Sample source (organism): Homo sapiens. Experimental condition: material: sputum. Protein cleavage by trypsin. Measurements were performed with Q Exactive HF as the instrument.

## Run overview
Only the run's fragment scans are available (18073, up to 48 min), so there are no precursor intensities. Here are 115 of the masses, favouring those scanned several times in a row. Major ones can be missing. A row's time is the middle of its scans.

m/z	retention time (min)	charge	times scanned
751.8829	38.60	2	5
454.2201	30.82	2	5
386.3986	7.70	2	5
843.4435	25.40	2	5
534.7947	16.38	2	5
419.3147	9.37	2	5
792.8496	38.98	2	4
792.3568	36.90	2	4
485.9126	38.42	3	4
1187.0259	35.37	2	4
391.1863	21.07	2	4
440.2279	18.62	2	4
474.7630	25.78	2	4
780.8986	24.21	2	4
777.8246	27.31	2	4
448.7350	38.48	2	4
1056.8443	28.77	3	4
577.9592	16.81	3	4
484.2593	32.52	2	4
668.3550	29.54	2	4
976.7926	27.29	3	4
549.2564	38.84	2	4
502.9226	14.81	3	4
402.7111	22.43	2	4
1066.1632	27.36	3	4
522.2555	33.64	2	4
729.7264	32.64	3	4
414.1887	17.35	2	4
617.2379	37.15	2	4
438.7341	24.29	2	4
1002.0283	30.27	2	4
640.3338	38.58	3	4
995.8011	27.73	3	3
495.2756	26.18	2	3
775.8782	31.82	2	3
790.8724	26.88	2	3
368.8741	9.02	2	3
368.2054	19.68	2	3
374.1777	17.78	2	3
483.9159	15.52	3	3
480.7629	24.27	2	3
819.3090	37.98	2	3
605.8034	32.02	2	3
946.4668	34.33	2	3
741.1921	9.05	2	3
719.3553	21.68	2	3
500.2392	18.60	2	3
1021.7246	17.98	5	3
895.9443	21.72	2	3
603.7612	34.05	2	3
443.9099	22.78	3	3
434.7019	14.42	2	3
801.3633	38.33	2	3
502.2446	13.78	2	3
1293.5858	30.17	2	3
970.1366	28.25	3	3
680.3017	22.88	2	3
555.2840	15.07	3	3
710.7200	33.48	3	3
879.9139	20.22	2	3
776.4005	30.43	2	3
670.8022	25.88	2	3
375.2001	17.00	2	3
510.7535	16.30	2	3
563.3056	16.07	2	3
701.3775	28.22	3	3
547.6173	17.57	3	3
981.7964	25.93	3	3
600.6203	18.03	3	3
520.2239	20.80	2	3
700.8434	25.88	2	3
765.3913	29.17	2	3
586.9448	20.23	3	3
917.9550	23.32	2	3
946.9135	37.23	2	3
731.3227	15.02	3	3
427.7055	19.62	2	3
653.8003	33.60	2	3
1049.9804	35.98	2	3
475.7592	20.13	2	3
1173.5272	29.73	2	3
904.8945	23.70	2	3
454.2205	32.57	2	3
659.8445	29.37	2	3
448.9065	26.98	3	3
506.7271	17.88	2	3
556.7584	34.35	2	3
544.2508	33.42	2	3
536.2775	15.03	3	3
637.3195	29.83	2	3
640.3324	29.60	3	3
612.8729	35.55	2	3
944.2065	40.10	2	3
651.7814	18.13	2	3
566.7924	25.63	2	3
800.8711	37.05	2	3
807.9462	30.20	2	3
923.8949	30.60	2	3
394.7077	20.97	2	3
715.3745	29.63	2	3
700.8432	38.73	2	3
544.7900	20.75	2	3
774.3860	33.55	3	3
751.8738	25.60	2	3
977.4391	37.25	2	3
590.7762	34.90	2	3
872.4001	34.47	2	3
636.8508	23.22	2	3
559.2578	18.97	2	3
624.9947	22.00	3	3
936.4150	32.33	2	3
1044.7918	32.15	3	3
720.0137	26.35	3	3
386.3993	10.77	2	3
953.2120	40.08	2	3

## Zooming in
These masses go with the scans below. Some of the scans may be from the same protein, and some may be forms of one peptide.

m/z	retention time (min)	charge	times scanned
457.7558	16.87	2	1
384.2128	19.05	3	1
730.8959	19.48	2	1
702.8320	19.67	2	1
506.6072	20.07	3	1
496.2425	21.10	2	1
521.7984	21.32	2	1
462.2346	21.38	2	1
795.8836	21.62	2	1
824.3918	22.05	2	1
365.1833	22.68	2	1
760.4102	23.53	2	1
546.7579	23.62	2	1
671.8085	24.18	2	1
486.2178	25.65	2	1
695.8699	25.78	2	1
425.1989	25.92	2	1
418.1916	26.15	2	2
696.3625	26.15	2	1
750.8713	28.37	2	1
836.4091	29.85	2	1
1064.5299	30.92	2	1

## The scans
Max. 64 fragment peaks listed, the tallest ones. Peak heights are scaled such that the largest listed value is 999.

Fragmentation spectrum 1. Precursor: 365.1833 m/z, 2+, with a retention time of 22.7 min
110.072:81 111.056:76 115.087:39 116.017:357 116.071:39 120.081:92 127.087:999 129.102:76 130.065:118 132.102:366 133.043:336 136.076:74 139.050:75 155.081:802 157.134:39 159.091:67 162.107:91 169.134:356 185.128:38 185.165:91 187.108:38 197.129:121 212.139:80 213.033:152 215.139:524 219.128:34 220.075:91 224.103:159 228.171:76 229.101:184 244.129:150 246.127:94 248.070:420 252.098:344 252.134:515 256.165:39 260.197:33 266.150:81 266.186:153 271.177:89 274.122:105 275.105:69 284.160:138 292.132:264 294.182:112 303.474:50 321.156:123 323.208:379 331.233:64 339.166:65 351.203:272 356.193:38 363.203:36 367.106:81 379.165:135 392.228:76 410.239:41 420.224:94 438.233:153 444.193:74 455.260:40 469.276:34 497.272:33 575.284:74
Labelled peaks: 132.10 [y1]; 292.13 [y2]; 379.17 [y3]; 575.28 [y5]; 155.08 [b2]; 252.13 [b3]; 351.20 [b4]; 438.23 [b5]; 274.12 [y2-H2O]; 420.22 [b5-H2O]; 127.09 [a2]; 323.21 [a4]; 410.24 [a5]; 266.15 [int(PVS-H2O)]; 284.16 [int(PVS)]; 294.18 [int(PPV)]; 444.19 [int(PVSC[Carbamidomethyl])]; 133.04 [imm C(cam)]
ID: GPPVSC[Carbamidomethyl]I
ID confidence: probable
From: Lactotransferrin (LTF, P02788) (or a close relative)

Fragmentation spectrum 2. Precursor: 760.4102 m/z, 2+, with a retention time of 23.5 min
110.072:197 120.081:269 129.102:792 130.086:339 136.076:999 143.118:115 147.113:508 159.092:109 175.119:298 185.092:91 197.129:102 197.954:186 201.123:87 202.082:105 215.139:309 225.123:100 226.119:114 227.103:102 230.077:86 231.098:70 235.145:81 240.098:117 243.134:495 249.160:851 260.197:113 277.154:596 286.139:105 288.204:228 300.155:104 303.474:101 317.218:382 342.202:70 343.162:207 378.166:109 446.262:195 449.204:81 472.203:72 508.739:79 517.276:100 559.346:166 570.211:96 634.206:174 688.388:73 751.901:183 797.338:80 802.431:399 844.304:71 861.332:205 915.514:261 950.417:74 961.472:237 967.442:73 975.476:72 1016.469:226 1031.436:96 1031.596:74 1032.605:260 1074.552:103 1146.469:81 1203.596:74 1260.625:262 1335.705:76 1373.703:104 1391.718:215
Labelled peaks: 147.11 [y1]; 260.20 [y2]; 317.22 [y3]; 446.26 [y4]; 559.35 [y5]; 688.39 [y6]; 802.43 [y7]; 915.51 [y8]; 1391.72 [y13]; 961.47 [b9]; 1074.55 [b10]; 1203.60 [b11]; 1260.63 [b12]; 1373.70 [b13]; 129.10 [y1-H2O]; 130.09 [y1-NH3]; 226.12 [b3-NH3]; 751.90 [p-NH3^2+]; 202.08 [int(GGS)]; 300.16 [int(LQ[Deamidated]G)]; 120.08 [imm F]
ID: KGGSFQLNELQ[Deamidated]GLK
ID confidence: secure
From: Lactotransferrin (LTF, P02788)

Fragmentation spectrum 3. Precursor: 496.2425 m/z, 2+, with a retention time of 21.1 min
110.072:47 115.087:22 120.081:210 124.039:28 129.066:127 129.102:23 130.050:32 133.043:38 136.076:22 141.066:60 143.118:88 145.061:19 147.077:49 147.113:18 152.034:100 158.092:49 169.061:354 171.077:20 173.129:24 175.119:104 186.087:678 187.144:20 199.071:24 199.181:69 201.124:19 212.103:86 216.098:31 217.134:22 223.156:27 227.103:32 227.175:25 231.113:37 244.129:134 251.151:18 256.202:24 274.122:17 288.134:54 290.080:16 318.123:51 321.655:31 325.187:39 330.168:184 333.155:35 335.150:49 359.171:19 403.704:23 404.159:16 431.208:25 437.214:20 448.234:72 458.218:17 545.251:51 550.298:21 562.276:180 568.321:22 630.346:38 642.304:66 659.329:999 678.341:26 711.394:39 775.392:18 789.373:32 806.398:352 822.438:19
Labelled peaks: 175.12 [y1]; 335.15 [y2]; 448.23 [y3]; 562.28 [y4]; 659.33 [y5]; 330.17 [y5^2+]; 806.40 [y6]; 403.70 [y6^2+]; 186.09 [b2]; 333.16 [b3]; 318.12 [y2-NH3]; 431.21 [y3-NH3]; 545.25 [y4-NH3]; 642.30 [y5-NH3]; 321.66 [y5-NH3^2+]; 789.37 [y6-NH3]; 169.06 [b2-NH3]; 158.09 [a2]; 212.10 [int(PN)]; 274.12 [int(LC[Carbamidomethyl])]; 325.19 [int(PNL)]; 359.17 [int(FPN)]; 120.08 [imm F]; 133.04 [imm C(cam)]
ID: GQFPNLC[Carbamidomethyl]R
ID confidence: secure
From: Lactotransferrin (LTF, P02788)

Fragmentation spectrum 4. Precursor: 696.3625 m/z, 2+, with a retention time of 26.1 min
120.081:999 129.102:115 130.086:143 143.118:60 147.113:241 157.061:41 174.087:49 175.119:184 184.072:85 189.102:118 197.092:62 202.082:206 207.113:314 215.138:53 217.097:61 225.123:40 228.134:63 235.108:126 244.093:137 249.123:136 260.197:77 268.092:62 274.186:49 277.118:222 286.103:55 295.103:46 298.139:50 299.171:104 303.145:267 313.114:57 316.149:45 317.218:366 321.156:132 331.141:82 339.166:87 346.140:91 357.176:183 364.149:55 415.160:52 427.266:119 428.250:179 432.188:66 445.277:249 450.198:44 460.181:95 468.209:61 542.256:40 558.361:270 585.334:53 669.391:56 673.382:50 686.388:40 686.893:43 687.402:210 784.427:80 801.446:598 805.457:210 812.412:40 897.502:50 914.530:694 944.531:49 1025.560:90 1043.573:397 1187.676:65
Against scan 2, this peptide measures about 128.10 Da lighter. The peaks in common include that scan's y1, y2 and y3.
Labelled peaks: 147.11 [y1]; 260.20 [y2]; 317.22 [y3]; 445.28 [y4]; 558.36 [y5]; 687.40 [y6]; 801.45 [y7]; 914.53 [y8]; 1043.57 [y9]; 202.08 [b3]; 129.10 [y1-H2O]; 130.09 [y1-NH3]; 427.27 [y4-H2O]; 428.25 [y4-NH3]; 669.39 [y6-H2O]; 784.43 [y7-NH3]; 897.50 [y8-NH3]; 1025.56 [y9-H2O]; 184.07 [b3-H2O]; 331.14 [b4-H2O]; 460.18 [b5-H2O]; 174.09 [a3]; 207.11 [int(SF-CO)]; 217.10 [int(SF-H2O)]; 228.13 [int(LN)]; 235.11 [int(SF)]; 244.09 [int(NE)]; 249.12 [int(FQ[Deamidated]-CO)]; 277.12 [int(FQ[Deamidated])]; 299.17 [int(LQG)]; 346.14 [int(SFQ[Deamidated]-H2O)]; 357.18 [int(Q[Deamidated]LN)]; 364.15 [int(SFQ[Deamidated])]; 120.08 [imm F]
ID: GGSFQ[Deamidated]LNELQGLK
ID confidence: secure
From: Lactotransferrin (LTF, P02788)

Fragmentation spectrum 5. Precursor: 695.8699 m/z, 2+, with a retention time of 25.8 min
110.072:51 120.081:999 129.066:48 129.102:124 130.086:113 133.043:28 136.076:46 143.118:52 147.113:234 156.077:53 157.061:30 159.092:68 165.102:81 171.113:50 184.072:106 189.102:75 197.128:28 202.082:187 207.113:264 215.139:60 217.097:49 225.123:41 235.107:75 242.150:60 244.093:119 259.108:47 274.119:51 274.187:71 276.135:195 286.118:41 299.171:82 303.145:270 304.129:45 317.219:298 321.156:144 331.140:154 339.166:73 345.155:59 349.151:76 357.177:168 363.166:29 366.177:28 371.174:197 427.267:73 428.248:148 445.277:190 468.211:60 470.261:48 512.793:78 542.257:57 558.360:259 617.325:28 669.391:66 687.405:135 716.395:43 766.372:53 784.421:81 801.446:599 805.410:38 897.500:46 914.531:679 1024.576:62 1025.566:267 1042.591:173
Against scan 4, the neutral mass is about 0.99 Da lighter. Shared peaks include scan 4's b3, y1, y3, y4, y5, y6, y7 and y8. Moved by the same mass: scan 4's y9 to 1042.59.
Labelled peaks: 147.11 [y1]; 317.22 [y3]; 445.28 [y4]; 558.36 [y5]; 687.41 [y6]; 801.45 [y7]; 914.53 [y8]; 1042.59 [y9]; 202.08 [b3]; 349.15 [b4]; 129.10 [y1-H2O]; 130.09 [y1-NH3]; 427.27 [y4-H2O]; 428.25 [y4-NH3]; 669.39 [y6-H2O]; 784.42 [y7-NH3]; 897.50 [y8-NH3]; 1024.58 [y9-H2O]; 1025.57 [y9-NH3]; 512.79 [y9-H2O^2+]; 184.07 [b3-H2O]; 331.14 [b4-H2O]; 321.16 [a4]; 143.12 [int(GL-CO)]; 171.11 [int(GL)]; 207.11 [int(SF-CO)]; 217.10 [int(SF-H2O)]; 235.11 [int(SF)]; 242.15 [int(QL)]; 244.09 [int(NE)]; 276.14 [int(FQ)]; 299.17 [int(LQG)]; 339.17 [int(LNE-H2O)]; 345.16 [int(SFQ-H2O)]; 357.18 [int(LNE)]; 363.17 [int(SFQ)]; 470.26 [int(LNEL)]; 120.08 [imm F]
ID: GGSFQLNELQGLK
ID confidence: secure
From: Lactotransferrin (LTF, P02788)

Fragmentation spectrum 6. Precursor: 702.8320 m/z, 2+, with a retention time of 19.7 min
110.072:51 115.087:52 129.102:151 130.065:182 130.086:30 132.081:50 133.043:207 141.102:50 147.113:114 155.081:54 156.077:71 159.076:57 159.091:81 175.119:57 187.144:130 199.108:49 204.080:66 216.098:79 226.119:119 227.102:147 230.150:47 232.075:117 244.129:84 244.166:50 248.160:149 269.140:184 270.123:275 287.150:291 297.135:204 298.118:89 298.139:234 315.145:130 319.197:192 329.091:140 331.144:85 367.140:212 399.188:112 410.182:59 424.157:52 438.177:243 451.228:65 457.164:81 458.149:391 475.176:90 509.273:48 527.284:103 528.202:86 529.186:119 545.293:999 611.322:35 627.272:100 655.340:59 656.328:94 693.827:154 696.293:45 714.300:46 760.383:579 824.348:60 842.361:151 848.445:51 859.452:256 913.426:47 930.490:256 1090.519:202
Labelled peaks: 147.11 [y1]; 248.16 [y2]; 319.20 [y3]; 545.29 [y5]; 760.38 [y7]; 859.45 [y8]; 930.49 [y9]; 1090.52 [y10]; 315.15 [b2]; 475.18 [b3]; 129.10 [y1-H2O]; 130.09 [y1-NH3]; 230.15 [y2-H2O]; 527.28 [y5-H2O]; 655.34 [y6-H2O]; 656.33 [y6-NH3]; 297.14 [b2-H2O]; 298.12 [b2-NH3]; 457.16 [b3-H2O]; 458.15 [b3-NH3]; 528.20 [b4-H2O]; 529.19 [b4-NH3]; 627.27 [b5-H2O]; 714.30 [b6-H2O]; 842.36 [b7-H2O]; 287.15 [a2]; 693.83 [p-H2O^2+]; 199.11 [int(PE-CO)]; 204.08 [int(C[Carbamidomethyl]A-CO)]; 216.10 [int(SQ)]; 226.12 [int(QP)]; 227.10 [int(PE)]; 232.08 [int(C[Carbamidomethyl]A)]; 298.14 [int(PEA)]; 331.14 [int(C[Carbamidomethyl]AV)]; 399.19 [int(PEAT)]; 133.04 [imm C(cam)]; 159.09 [imm W]
ID: QWC[Carbamidomethyl]AVSQPEATK
ID confidence: secure
From: Lactotransferrin (LTF, P02788)

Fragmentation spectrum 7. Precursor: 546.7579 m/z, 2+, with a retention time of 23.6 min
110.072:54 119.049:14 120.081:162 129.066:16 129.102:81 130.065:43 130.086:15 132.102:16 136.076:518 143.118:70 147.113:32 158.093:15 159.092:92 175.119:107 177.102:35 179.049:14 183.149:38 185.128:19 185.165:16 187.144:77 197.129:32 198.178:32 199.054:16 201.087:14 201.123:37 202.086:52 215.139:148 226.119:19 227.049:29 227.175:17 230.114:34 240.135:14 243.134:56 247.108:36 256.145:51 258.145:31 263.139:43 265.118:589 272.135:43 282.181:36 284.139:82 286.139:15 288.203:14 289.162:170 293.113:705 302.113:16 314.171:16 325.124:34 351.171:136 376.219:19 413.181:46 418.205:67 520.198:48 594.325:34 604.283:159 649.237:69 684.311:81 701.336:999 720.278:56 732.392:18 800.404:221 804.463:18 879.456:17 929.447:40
Labelled peaks: no ion series assigned
ID: none found

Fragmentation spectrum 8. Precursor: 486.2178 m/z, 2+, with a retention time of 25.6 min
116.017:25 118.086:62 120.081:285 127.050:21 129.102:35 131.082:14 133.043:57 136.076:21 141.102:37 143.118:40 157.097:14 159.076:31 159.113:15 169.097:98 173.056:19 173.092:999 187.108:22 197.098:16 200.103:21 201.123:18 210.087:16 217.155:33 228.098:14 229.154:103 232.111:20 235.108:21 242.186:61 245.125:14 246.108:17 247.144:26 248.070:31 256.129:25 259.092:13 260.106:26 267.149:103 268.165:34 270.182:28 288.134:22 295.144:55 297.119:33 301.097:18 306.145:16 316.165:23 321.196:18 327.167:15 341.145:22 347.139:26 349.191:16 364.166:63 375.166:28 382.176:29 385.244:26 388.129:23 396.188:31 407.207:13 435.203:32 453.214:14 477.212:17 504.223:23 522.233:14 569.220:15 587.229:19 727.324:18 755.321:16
Labelled peaks: 173.09 [y2]; 295.14 [b2]; 382.18 [b3]; 453.21 [b4]; 364.17 [b3-H2O]; 435.20 [b4-H2O]; 522.23 [b5-H2O]; 267.15 [a2]; 477.21 [p-H2O^2+]; 131.08 [int(SA-CO)]; 159.08 [int(SA)]; 228.10 [int(SAS-H2O)]; 232.11 [int(C[Carbamidomethyl]V-CO)]; 235.11 [int(FS)]; 246.11 [int(SAS)]; 248.07 [int(SC[Carbamidomethyl])]; 260.11 [int(C[Carbamidomethyl]V)]; 288.13 [int(FSA-H2O)]; 306.15 [int(FSA)]; 347.14 [int(SC[Carbamidomethyl]V)]; 120.08 [imm F]; 133.04 [imm C(cam)]
ID: FFSASC[Carbamidomethyl]VPG
ID confidence: probable
From: Lactotransferrin (LTF, P02788)

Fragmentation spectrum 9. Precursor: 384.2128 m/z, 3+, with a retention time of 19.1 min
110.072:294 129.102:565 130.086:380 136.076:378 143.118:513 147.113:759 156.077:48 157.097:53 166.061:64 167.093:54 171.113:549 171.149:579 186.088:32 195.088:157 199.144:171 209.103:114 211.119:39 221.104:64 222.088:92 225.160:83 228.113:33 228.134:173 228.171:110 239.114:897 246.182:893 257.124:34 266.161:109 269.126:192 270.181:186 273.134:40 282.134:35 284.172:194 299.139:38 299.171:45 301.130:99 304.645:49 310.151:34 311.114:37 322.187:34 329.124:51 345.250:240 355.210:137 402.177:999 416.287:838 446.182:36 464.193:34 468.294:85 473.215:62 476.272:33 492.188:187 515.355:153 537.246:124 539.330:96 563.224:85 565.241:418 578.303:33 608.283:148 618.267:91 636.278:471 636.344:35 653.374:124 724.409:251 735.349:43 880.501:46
Labelled peaks: 147.11 [y1]; 246.18 [y2]; 345.25 [y3]; 416.29 [y4]; 515.36 [y5]; 239.11 [b2]; 402.18 [b3]; 565.24 [b4]; 636.28 [b5]; 735.35 [b6]; 129.10 [y1-H2O]; 130.09 [y1-NH3]; 228.17 [y2-H2O]; 221.10 [b2-H2O]; 618.27 [b5-H2O]; 211.12 [a2]; 537.25 [a4]; 608.28 [a5]; 143.12 [int(AV-CO)]; 171.11 [int(AV)]; 273.13 [int(HY-CO)]; 301.13 [int(HY)]; 464.19 [int(HYY)]; 110.07 [imm H]; 136.08 [imm Y]
ID: THYYAVAVVK
ID confidence: secure
From: Lactotransferrin (LTF, P02788)
Another precursor seems to contribute: VVAGVANALAHK/3 at m/z 383.90, with 199.14 [b2]; 270.18 [b3]; 284.17 [y2]; 355.21 [y3]; 468.29 [y4]; 539.33 [y5]; 653.37 [y6]; 724.41 [y7]; 880.50 [y9]

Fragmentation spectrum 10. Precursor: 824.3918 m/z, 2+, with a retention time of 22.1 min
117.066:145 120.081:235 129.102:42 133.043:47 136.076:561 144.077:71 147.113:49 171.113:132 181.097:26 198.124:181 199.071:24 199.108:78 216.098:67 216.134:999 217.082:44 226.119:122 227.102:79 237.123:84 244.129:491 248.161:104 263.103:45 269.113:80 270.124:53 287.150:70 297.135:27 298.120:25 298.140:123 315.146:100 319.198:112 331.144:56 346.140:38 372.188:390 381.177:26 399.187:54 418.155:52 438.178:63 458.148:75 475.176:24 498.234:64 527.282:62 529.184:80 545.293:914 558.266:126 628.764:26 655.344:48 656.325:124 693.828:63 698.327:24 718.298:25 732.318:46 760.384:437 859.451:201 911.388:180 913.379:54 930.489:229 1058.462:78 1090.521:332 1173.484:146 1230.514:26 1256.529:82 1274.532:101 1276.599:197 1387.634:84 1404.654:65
Against scan 6, the neutral mass is about 243.12 Da heavier. The peaks in common include scan 6's y1, y2, y3, y5, y7, y8, y9 and y10. Shifted by that mass: that scan's b2 to 558.27 (b4 here), b3 to 718.30 (b5 here).
Labelled peaks: 147.11 [y1]; 248.16 [y2]; 319.20 [y3]; 545.29 [y5]; 760.38 [y7]; 859.45 [y8]; 930.49 [y9]; 1090.52 [y10]; 1276.60 [y11]; 1404.65 [y12]; 244.13 [b2]; 372.19 [b3]; 558.27 [b4]; 718.30 [b5]; 129.10 [y1-H2O]; 527.28 [y5-H2O]; 655.34 [y6-H2O]; 656.33 [y6-NH3]; 1387.63 [y12-NH3]; 693.83 [y12-H2O^2+]; 226.12 [b2-H2O]; 117.07 [a1]; 216.13 [a2]; 171.11 [int(AV)]; 199.11 [int(PE-CO)]; 216.10 [int(SQ)]; 227.10 [int(PE)]; 287.15 [int(QW-CO)]; 298.14 [int(PEA)]; 315.15 [int(QW)]; 331.14 [int(C[Carbamidomethyl]AV)]; 399.19 [int(PEAT)]; 418.16 [int(WC[Carbamidomethyl]A)]; 475.18 [int(QWC[Carbamidomethyl])]; 133.04 [imm C(cam)]
ID: [Carbamidomethyl]-SVQWC[Carbamidomethyl]AVSQPEATK
ID confidence: favoured
From: Lactotransferrin (LTF, P02788), if the peptide is right

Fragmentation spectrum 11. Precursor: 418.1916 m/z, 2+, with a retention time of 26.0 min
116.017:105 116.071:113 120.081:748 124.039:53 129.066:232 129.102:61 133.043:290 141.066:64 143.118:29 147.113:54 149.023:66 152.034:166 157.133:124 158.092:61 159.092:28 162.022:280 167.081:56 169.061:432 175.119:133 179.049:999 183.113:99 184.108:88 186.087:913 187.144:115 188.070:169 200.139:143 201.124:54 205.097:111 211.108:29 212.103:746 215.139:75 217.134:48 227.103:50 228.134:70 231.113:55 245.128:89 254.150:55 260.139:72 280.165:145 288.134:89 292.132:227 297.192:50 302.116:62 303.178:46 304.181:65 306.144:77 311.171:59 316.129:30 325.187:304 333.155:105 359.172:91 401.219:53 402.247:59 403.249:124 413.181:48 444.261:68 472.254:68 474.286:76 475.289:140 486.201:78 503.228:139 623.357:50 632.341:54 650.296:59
Compared with scan 3, this peptide measures about 156.10 Da lighter. The peaks in common include scan 3's b2 and b3. Shifted by that mass: scan 3's y2 to 179.05 (y1 here), y3 to 292.13 (y2 here), y5 to 503.23 (y4 here), y6 to 650.30 (y5 here).
Labelled peaks: 179.05 [y1]; 292.13 [y2]; 503.23 [y4]; 650.30 [y5]; 186.09 [b2]; 333.16 [b3]; 486.20 [y4-NH3]; 169.06 [b2-NH3]; 316.13 [b3-NH3]; 413.18 [b4-NH3]; 158.09 [a2]; 184.11 [int(PN-CO)]; 200.14 [int(NL-CO)]; 212.10 [int(PN)]; 217.13 [int(FP-CO)]; 228.13 [int(NL)]; 245.13 [int(FP)]; 325.19 [int(PNL)]; 359.17 [int(FPN)]; 472.25 [int(FPNL)]; 120.08 [imm F]; 133.04 [imm C(cam)]
ID: GQFPNLC[Carbamidomethyl]
ID confidence: probable
From: Lactotransferrin (LTF, P02788)

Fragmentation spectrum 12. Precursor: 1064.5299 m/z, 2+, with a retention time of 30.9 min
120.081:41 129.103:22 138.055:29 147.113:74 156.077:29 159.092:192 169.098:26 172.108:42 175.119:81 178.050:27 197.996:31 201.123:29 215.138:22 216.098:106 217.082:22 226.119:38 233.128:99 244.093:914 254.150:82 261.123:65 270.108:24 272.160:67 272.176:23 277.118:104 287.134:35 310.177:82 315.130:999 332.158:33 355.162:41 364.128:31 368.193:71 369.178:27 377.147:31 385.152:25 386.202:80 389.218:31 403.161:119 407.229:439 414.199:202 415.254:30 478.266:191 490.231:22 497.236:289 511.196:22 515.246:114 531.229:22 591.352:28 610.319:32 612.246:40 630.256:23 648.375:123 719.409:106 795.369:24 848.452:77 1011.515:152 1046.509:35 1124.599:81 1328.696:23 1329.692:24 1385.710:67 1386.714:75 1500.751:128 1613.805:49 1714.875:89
Labelled peaks: 147.11 [y1]; 310.18 [y2]; 407.23 [y3]; 478.27 [y4]; 591.35 [y5]; 648.38 [y6]; 719.41 [y7]; 848.45 [y8]; 1011.52 [y9]; 1124.60 [y10]; 1328.70 [y12]; 1385.71 [y13]; 1500.75 [y14]; 1714.88 [y16]; 244.09 [b2]; 315.13 [b3]; 414.20 [b4]; 515.25 [b5]; 129.10 [y1-H2O]; 389.22 [y3-H2O]; 497.24 [b5-H2O]; 610.32 [b6-H2O]; 216.10 [a2]; 287.13 [a3]; 386.20 [a4]; 169.10 [int(AP)]; 201.12 [int(VT)]; 215.14 [int(TL)]; 233.13 [int(PY-CO)]; 254.15 [int(AVT-H2O)]; 261.12 [int(PY)]; 272.16 [int(AVT)]; 332.16 [int(APY)]; 377.15 [int(DGGF)]; 120.08 [imm F]; 1329.69 [y12 M+1]; 1386.71 [y13 M+1]
ID: [Carbamidomethyl]-ADAVTLDGGFIYEAGLAPYK
ID confidence: favoured
From: Lactotransferrin (LTF, P02788), if the peptide is right

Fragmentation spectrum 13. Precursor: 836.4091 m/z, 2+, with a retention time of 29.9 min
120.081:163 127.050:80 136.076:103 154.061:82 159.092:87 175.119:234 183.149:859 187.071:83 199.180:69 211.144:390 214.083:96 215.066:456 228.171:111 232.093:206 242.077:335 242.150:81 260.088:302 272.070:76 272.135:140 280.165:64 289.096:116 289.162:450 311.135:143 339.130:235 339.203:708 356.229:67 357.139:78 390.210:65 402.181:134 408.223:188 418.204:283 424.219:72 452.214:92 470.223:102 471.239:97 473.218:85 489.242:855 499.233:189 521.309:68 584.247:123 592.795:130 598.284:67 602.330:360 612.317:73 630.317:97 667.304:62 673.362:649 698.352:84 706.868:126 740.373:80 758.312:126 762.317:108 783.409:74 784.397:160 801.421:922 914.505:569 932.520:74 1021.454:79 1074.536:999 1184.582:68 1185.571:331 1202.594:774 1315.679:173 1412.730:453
Labelled peaks: 175.12 [y1]; 289.16 [y2]; 418.20 [y3]; 489.24 [y4]; 602.33 [y5]; 673.36 [y6]; 801.42 [y7]; 914.51 [y8]; 1074.54 [y9]; 1202.59 [y10]; 1315.68 [y11]; 1412.73 [y12]; 706.87 [y12^2+]; 260.09 [b2]; 357.14 [b3]; 470.22 [b4]; 598.28 [b5]; 758.31 [b6]; 272.14 [y2-NH3]; 783.41 [y7-H2O]; 784.40 [y7-NH3]; 1184.58 [y10-H2O]; 1185.57 [y10-NH3]; 592.80 [y10-H2O^2+]; 698.35 [y12-NH3^2+]; 242.08 [b2-H2O]; 339.13 [b3-H2O]; 452.21 [b4-H2O]; 232.09 [a2]; 183.15 [int(PI-CO)]; 211.14 [int(PI)]; 242.15 [int(IQ)]; 289.10 [int(QC[Carbamidomethyl])]; 339.20 [int(PIQ)]; 402.18 [int(IQC[Carbamidomethyl])]; 473.22 [int(C[Carbamidomethyl]IQA)]; 499.23 [int(PIQC[Carbamidomethyl])]; 612.32 [int(PIQC[Carbamidomethyl]I)]; 740.37 [int(PIQC[Carbamidomethyl]IQ)]
ID: [Carbamidomethyl]-DSPIQC[Carbamidomethyl]IQAIAENR
ID confidence: favoured
Lower-ranked matches: D[Carbamidomethyl]SPIQC[Carbamidomethyl]IQAIAENR - outside chance
From: Lactotransferrin (LTF, P02788), if the peptide is right

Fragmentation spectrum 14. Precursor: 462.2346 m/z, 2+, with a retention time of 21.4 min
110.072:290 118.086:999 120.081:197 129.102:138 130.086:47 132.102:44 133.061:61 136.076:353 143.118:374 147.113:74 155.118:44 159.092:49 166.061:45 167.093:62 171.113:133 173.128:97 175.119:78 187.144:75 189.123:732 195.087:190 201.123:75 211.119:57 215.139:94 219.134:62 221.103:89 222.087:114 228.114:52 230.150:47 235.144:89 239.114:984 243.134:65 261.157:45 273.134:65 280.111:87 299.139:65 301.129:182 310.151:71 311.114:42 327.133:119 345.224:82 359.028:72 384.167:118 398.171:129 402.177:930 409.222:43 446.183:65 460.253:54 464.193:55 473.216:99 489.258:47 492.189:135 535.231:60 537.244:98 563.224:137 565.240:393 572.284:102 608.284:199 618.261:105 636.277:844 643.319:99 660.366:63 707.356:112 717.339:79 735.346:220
Compared with scan 9, the neutral mass is about 227.16 Da lighter. The peaks in common include scan 9's b2, b3, b4, b5 and b6. Shifted by that mass: scan 9's y3 to 118.09 (y1 here), y4 to 189.12 (y2 here).
Labelled peaks: 118.09 [y1]; 189.12 [y2]; 239.11 [b2]; 402.18 [b3]; 565.24 [b4]; 636.28 [b5]; 735.35 [b6]; 171.11 [y2-H2O]; 221.10 [b2-H2O]; 384.17 [b3-H2O]; 618.26 [b5-H2O]; 717.34 [b6-H2O]; 211.12 [a2]; 537.24 [a4]; 608.28 [a5]; 707.36 [a6]; 273.13 [int(HY-CO)]; 299.14 [int(YY-CO)]; 301.13 [int(HY)]; 327.13 [int(YY)]; 398.17 [int(YYA)]; 464.19 [int(HYY)]; 535.23 [int(HYYA)]; 110.07 [imm H]; 136.08 [imm Y]
ID: THYYAVAV
ID confidence: secure
From: Lactotransferrin (LTF, P02788)

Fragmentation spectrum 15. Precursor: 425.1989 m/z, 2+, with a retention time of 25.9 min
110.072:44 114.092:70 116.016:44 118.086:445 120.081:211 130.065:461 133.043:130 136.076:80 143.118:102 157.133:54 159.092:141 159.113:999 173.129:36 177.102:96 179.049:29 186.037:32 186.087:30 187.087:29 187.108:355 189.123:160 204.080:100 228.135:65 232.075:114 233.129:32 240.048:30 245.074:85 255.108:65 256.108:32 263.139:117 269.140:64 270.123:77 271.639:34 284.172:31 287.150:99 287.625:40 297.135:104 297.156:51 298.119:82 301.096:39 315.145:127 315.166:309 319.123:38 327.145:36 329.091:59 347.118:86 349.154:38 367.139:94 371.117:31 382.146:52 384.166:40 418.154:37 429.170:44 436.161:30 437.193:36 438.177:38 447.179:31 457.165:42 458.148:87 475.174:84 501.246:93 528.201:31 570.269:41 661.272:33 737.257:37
Labelled peaks: 118.09 [y1]; 189.12 [y2]; 349.15 [y3]; 187.11 [b2]; 315.17 [b3]; 501.25 [b4]; 661.27 [b5]; 297.16 [b3-H2O]; 159.11 [a2]; 204.08 [int(C[Carbamidomethyl]A-CO)]; 228.14 [int(VQ)]; 232.08 [int(C[Carbamidomethyl]A)]; 287.15 [int(QW-CO)]; 315.15 [int(QW)]; 319.12 [int(WC[Carbamidomethyl]-CO)]; 347.12 [int(WC[Carbamidomethyl])]; 418.15 [int(WC[Carbamidomethyl]A)]; 475.17 [int(QWC[Carbamidomethyl])]; 133.04 [imm C(cam)]; 159.09 [imm W]
ID: SVQWC[Carbamidomethyl]AV
ID confidence: probable
From: Lactotransferrin (LTF, P02788)

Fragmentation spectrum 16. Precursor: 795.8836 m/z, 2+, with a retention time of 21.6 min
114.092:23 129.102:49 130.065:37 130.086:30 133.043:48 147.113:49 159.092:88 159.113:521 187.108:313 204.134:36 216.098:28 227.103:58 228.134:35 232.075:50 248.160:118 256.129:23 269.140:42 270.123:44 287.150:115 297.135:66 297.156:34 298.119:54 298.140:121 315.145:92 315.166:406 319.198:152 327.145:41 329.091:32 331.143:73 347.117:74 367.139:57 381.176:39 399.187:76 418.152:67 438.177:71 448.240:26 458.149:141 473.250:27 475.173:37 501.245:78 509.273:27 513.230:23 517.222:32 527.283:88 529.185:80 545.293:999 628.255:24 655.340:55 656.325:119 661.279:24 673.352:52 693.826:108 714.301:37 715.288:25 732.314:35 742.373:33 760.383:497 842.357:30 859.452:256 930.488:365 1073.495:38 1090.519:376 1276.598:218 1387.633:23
Against scan 6, the neutral mass is about 186.10 Da heavier. The peaks in common include scan 6's y1, y2, y3, y5, y7, y8, y9 and y10. Moved by the same mass: that scan's b2 to 501.25 (b4 here), b3 to 661.28 (b5 here).
Labelled peaks: 147.11 [y1]; 248.16 [y2]; 319.20 [y3]; 448.24 [y4]; 545.29 [y5]; 673.35 [y6]; 760.38 [y7]; 859.45 [y8]; 930.49 [y9]; 1090.52 [y10]; 1276.60 [y11]; 187.11 [b2]; 315.17 [b3]; 501.25 [b4]; 661.28 [b5]; 732.31 [b6]; 129.10 [y1-H2O]; 130.09 [y1-NH3]; 527.28 [y5-H2O]; 655.34 [y6-H2O]; 656.33 [y6-NH3]; 742.37 [y7-H2O]; 1073.50 [y10-NH3]; 1387.63 [y12-NH3]; 693.83 [y12-H2O^2+]; 297.16 [b3-H2O]; 298.14 [b3-NH3]; 714.30 [b6-H2O]; 715.29 [b6-NH3]; 159.11 [a2]; 473.25 [a4]; 216.10 [int(SQ)]; 227.10 [int(PE)]; 228.13 [int(VQ)]; 232.08 [int(C[Carbamidomethyl]A)]; 287.15 [int(QW-CO)]; 315.15 [int(QW)]; 331.14 [int(C[Carbamidomethyl]AV)]; 347.12 [int(WC[Carbamidomethyl])]; 399.19 [int(PEAT)]; 418.15 [int(WC[Carbamidomethyl]A)]; 475.17 [int(QWC[Carbamidomethyl])]; 517.22 [int(WC[Carbamidomethyl]AV)]; 133.04 [imm C(cam)]; 159.09 [imm W]
ID: SVQWC[Carbamidomethyl]AVSQPEATK
ID confidence: secure
From: Lactotransferrin (LTF, P02788)

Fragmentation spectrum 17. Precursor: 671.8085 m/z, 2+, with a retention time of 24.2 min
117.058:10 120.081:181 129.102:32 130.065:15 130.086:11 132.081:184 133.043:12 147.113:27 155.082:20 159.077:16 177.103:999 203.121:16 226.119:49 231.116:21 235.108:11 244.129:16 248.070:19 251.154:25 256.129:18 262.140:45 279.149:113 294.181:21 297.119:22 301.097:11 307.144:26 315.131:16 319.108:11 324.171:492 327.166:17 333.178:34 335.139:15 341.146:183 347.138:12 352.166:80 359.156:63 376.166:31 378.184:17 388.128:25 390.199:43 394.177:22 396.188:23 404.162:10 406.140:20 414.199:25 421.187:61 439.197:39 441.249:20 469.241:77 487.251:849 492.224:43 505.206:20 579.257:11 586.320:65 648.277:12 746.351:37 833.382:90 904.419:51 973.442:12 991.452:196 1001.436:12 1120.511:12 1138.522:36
Labelled peaks: 147.11 [y1]; 262.14 [y2]; 333.18 [y3]; 390.20 [y4]; 487.25 [y5]; 586.32 [y6]; 746.35 [y7]; 833.38 [y8]; 904.42 [y9]; 991.45 [y10]; 1138.52 [y11]; 352.17 [b2]; 439.20 [b3]; 129.10 [y1-H2O]; 130.09 [y1-NH3]; 244.13 [y2-H2O]; 469.24 [y5-H2O]; 973.44 [y10-H2O]; 1120.51 [y11-H2O]; 421.19 [b3-H2O]; 492.22 [b4-H2O]; 579.26 [b5-H2O]; 177.10 [a1]; 324.17 [a2]; 155.08 [int(PG)]; 159.08 [int(SA)]; 226.12 [int(PGA)]; 235.11 [int(FS)]; 248.07 [int(SC[Carbamidomethyl])]; 301.10 [int(ASC[Carbamidomethyl]-H2O)]; 319.11 [int(ASC[Carbamidomethyl])]; 341.15 [int(PGAD)]; 347.14 [int(SC[Carbamidomethyl]V)]; 406.14 [int(SASC[Carbamidomethyl])]; 120.08 [imm F]; 133.04 [imm C(cam)]
ID: [Carbamidomethyl]-FFSASC[Carbamidomethyl]VPGADK
ID confidence: probable
From: Lactotransferrin (LTF, P02788)

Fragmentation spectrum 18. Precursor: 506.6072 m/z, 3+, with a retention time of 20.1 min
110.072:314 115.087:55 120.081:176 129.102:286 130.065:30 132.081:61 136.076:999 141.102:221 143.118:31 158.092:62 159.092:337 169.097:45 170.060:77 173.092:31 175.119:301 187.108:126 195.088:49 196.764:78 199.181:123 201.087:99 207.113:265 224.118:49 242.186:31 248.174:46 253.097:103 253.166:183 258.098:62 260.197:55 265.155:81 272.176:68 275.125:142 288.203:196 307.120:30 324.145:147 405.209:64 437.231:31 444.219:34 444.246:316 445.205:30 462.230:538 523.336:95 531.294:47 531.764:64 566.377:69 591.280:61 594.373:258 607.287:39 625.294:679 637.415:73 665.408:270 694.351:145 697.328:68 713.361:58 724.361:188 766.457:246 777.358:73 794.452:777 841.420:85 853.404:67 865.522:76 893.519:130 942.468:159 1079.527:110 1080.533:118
Labelled peaks: no ion series assigned
ID: not identified

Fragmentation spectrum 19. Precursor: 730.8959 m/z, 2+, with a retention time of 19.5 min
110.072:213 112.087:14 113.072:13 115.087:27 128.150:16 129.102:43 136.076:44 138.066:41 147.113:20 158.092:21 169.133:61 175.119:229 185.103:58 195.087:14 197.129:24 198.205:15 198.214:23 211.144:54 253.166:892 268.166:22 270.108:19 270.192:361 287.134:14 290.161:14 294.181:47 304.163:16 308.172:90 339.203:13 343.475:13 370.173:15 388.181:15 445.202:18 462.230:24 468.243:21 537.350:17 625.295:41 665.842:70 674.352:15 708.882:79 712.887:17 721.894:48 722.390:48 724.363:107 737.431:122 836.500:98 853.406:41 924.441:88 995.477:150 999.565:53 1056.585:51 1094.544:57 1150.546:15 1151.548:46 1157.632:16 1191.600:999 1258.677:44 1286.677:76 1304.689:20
Labelled peaks: 175.12 [y1]; 304.16 [y2]; 462.23 [y4]; 625.30 [y5]; 724.36 [y6]; 853.41 [y7]; 924.44 [y8]; 995.48 [y9]; 1094.54 [y10]; 1191.60 [y11]; 674.35 [y12^2+]; 270.19 [b2]; 537.35 [b5]; 737.43 [b7]; 836.50 [b8]; 999.57 [b9]; 1056.59 [b10]; 1157.63 [b11]; 1286.68 [b12]; 158.09 [y1-NH3]; 287.13 [y2-NH3]; 388.18 [y3-NH3]; 445.20 [y4-NH3]; 665.84 [y12-NH3^2+]; 253.17 [b2-NH3]; 1258.68 [a12]; 721.89 [p-H2O^2+]; 722.39 [p-NH3^2+]; 169.13 [int(PV-CO)]; 197.13 [int(PV)]; 268.17 [int(PVA)]; 339.20 [int(PVAA)]; 468.24 [int(PVAAE)]; 112.09 [imm R-NH3]; 136.08 [imm Y]
ID: LRPVAAEVYGTER
ID confidence: secure
From: Lactotransferrin (LTF, P02788)

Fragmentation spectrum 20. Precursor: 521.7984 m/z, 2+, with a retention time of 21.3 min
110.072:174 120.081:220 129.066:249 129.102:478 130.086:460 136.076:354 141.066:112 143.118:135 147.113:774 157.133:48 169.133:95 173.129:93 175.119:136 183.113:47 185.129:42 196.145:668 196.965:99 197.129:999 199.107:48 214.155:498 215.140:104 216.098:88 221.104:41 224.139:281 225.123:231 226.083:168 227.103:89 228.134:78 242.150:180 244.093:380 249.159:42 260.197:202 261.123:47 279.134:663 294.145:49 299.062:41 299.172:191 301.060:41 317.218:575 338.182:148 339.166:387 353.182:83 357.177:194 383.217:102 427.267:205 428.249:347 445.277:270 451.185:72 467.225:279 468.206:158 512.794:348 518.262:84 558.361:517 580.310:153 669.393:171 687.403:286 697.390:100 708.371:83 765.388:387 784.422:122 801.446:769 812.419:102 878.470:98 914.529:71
Relative to scan 5, the neutral mass is about 348.14 Da lighter. Recurring here: scan 5's y1, y3, y4, y5, y6, y7 and y8.
Labelled peaks: 147.11 [y1]; 260.20 [y2]; 317.22 [y3]; 445.28 [y4]; 558.36 [y5]; 687.40 [y6]; 801.45 [y7]; 914.53 [y8]; 242.15 [b2]; 129.10 [y1-H2O]; 130.09 [y1-NH3]; 427.27 [y4-H2O]; 428.25 [y4-NH3]; 669.39 [y6-H2O]; 784.42 [y7-NH3]; 224.14 [b2-H2O]; 225.12 [b2-NH3]; 338.18 [b3-H2O]; 339.17 [b3-NH3]; 467.23 [b4-H2O]; 468.21 [b4-NH3]; 580.31 [b5-H2O]; 708.37 [b6-H2O]; 765.39 [b7-H2O]; 878.47 [b8-H2O]; 214.16 [a2]; 512.79 [p-H2O^2+]; 216.10 [int(NE-CO)]; 226.08 [int(NE-H2O)]; 228.13 [int(LN)]; 244.09 [int(NE)]; 299.17 [int(LQG)]; 357.18 [int(LNE)]
ID: QLNELQGLK
ID confidence: secure
From: Lactotransferrin (LTF, P02788)

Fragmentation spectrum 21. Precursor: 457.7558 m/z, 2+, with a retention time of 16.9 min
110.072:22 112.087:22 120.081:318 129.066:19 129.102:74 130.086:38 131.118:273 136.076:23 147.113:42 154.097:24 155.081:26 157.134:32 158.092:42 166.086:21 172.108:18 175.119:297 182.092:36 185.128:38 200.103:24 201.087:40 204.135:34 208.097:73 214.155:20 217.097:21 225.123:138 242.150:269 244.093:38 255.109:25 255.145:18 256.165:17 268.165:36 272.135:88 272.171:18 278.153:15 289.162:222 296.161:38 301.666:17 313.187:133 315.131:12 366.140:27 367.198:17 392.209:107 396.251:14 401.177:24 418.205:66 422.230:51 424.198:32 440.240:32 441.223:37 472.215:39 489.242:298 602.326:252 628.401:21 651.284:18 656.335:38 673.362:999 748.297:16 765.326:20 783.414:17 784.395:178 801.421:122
Labelled peaks: 175.12 [y1]; 289.16 [y2]; 418.21 [y3]; 489.24 [y4]; 602.33 [y5]; 301.67 [y5^2+]; 673.36 [y6]; 801.42 [y7]; 242.15 [b2]; 313.19 [b3]; 158.09 [y1-NH3]; 272.14 [y2-NH3]; 401.18 [y3-NH3]; 472.22 [y4-NH3]; 656.34 [y6-NH3]; 783.41 [y7-H2O]; 784.40 [y7-NH3]; 392.21 [y7-H2O^2+]; 225.12 [b2-NH3]; 296.16 [b3-NH3]; 214.16 [a2]; 157.13 [int(AI-CO)]; 172.11 [int(QA-CO)]; 185.13 [int(AI)]; 200.10 [int(QA)]; 201.09 [int(AE)]; 244.09 [int(EN)]; 256.17 [int(AIA)]; 315.13 [int(AEN)]; 112.09 [imm R-NH3]
ID: IQAIAENR
ID confidence: secure
From: Lactotransferrin (LTF, P02788)

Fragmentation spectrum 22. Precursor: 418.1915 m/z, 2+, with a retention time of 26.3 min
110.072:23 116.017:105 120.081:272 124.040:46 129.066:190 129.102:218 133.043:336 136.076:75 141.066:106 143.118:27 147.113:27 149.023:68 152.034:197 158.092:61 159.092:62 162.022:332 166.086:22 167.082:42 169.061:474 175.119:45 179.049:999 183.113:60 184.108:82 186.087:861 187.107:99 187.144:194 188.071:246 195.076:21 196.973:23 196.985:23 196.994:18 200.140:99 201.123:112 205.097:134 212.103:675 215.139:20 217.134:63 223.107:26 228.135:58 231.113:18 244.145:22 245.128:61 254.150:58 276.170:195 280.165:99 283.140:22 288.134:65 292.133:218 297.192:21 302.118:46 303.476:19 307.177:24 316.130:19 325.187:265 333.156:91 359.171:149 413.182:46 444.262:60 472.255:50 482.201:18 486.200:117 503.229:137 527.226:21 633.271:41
Same precursor as scan 11 and at about the same time. Shared peaks include scan 11's b2, b3, y1, y2 and y4.
Labelled peaks: 179.05 [y1]; 292.13 [y2]; 503.23 [y4]; 186.09 [b2]; 333.16 [b3]; 486.20 [y4-NH3]; 633.27 [y5-NH3]; 169.06 [b2-NH3]; 316.13 [b3-NH3]; 413.18 [b4-NH3]; 527.23 [b5-NH3]; 158.09 [a2]; 325.19 [int(PNL)]; 359.17 [int(FPN)]; 472.26 [int(FPNL)]; 120.08 [imm F]; 133.04 [imm C(cam)]
ID: GQFPNLC[Carbamidomethyl]
ID confidence: probable
From: Lactotransferrin (LTF, P02788)

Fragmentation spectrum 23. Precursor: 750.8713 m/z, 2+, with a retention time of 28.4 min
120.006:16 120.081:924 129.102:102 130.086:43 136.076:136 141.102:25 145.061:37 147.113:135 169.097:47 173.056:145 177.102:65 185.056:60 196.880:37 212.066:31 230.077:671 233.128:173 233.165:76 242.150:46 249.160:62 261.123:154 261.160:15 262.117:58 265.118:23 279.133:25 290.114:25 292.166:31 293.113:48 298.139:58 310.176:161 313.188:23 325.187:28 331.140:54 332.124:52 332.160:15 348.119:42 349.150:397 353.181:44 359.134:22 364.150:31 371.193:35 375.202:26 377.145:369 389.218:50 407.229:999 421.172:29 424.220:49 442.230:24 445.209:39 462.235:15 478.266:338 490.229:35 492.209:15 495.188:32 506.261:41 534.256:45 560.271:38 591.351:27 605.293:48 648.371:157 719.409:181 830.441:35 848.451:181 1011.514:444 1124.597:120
Labelled peaks: 147.11 [y1]; 310.18 [y2]; 407.23 [y3]; 478.27 [y4]; 591.35 [y5]; 648.37 [y6]; 719.41 [y7]; 848.45 [y8]; 1011.51 [y9]; 506.26 [y9^2+]; 1124.60 [y10]; 173.06 [b2]; 230.08 [b3]; 377.15 [b4]; 490.23 [b5]; 129.10 [y1-H2O]; 130.09 [y1-NH3]; 292.17 [y2-H2O]; 389.22 [y3-H2O]; 830.44 [y8-H2O]; 212.07 [b3-H2O]; 359.13 [b4-H2O]; 145.06 [a2]; 349.15 [a4]; 462.24 [a5]; 141.10 [int(AP-CO)]; 169.10 [int(AP)]; 233.13 [int(PY-CO)]; 233.17 [int(FI-CO)]; 242.15 [int(AGL)]; 261.12 [int(PY)]; 261.16 [int(FI)]; 262.12 [int(GGF)]; 265.12 [int(YE-CO)]; 293.11 [int(YE)]; 313.19 [int(AGLA)]; 332.16 [int(APY)]; 364.15 [int(YEA)]; 371.19 [int(EAGL)]; 375.20 [int(GGFI)]; 421.17 [int(YEAG)]; 424.22 [int(FIY)]; 120.08 [imm F]; 136.08 [imm Y]
ID: DGGFIYEAGLAPYK
ID confidence: secure
From: Lactotransferrin (LTF, P02788)

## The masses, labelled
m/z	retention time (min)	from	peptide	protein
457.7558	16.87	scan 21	IQAIAENR	LTF
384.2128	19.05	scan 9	THYYAVAVVK	LTF
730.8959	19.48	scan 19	LRPVAAEVYGTER	LTF
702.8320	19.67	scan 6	QWC[Carbamidomethyl]AVSQPEATK	LTF
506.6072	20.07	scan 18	unknown	-
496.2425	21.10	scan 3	GQFPNLC[Carbamidomethyl]R	LTF
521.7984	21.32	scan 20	QLNELQGLK	LTF
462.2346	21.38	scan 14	THYYAVAV	LTF
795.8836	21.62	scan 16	SVQWC[Carbamidomethyl]AVSQPEATK	LTF
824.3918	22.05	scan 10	[Carbamidomethyl]-SVQWC[Carbamidomethyl]AVSQPEATK (uncertain)	LTF, if the peptide is right
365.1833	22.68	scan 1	GPPVSC[Carbamidomethyl]I	LTF (or a close relative)
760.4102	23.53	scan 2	KGGSFQLNELQ[Deamidated]GLK	LTF
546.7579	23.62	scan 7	unknown	-
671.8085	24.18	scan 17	[Carbamidomethyl]-FFSASC[Carbamidomethyl]VPGADK	LTF
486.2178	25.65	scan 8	FFSASC[Carbamidomethyl]VPG	LTF
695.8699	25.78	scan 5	GGSFQLNELQGLK	LTF
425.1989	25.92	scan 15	SVQWC[Carbamidomethyl]AV	LTF
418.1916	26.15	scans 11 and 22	GQFPNLC[Carbamidomethyl]	LTF
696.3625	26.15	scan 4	GGSFQ[Deamidated]LNELQGLK	LTF
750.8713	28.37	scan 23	DGGFIYEAGLAPYK	LTF
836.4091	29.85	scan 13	[Carbamidomethyl]-DSPIQC[Carbamidomethyl]IQAIAENR (uncertain)	LTF, if the peptide is right
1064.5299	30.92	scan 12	[Carbamidomethyl]-ADAVTLDGGFIYEAGLAPYK (uncertain)	LTF, if the peptide is right

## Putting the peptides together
- Scans 1, 2, 3, 4, 5, 6, 8, 9, 11, 14, 15, 16, 17, 19, 20, 21, 22 and 23: 16 peptides of Lactotransferrin (LTF, P02788). These scans cover residues 24-37, 50-56, 65-72, 79-105, 109-132 and 171-190 of its 710 residues. 1 of the peptides could also come from a close relative. Scans 10, 12 and 13 may belong here too.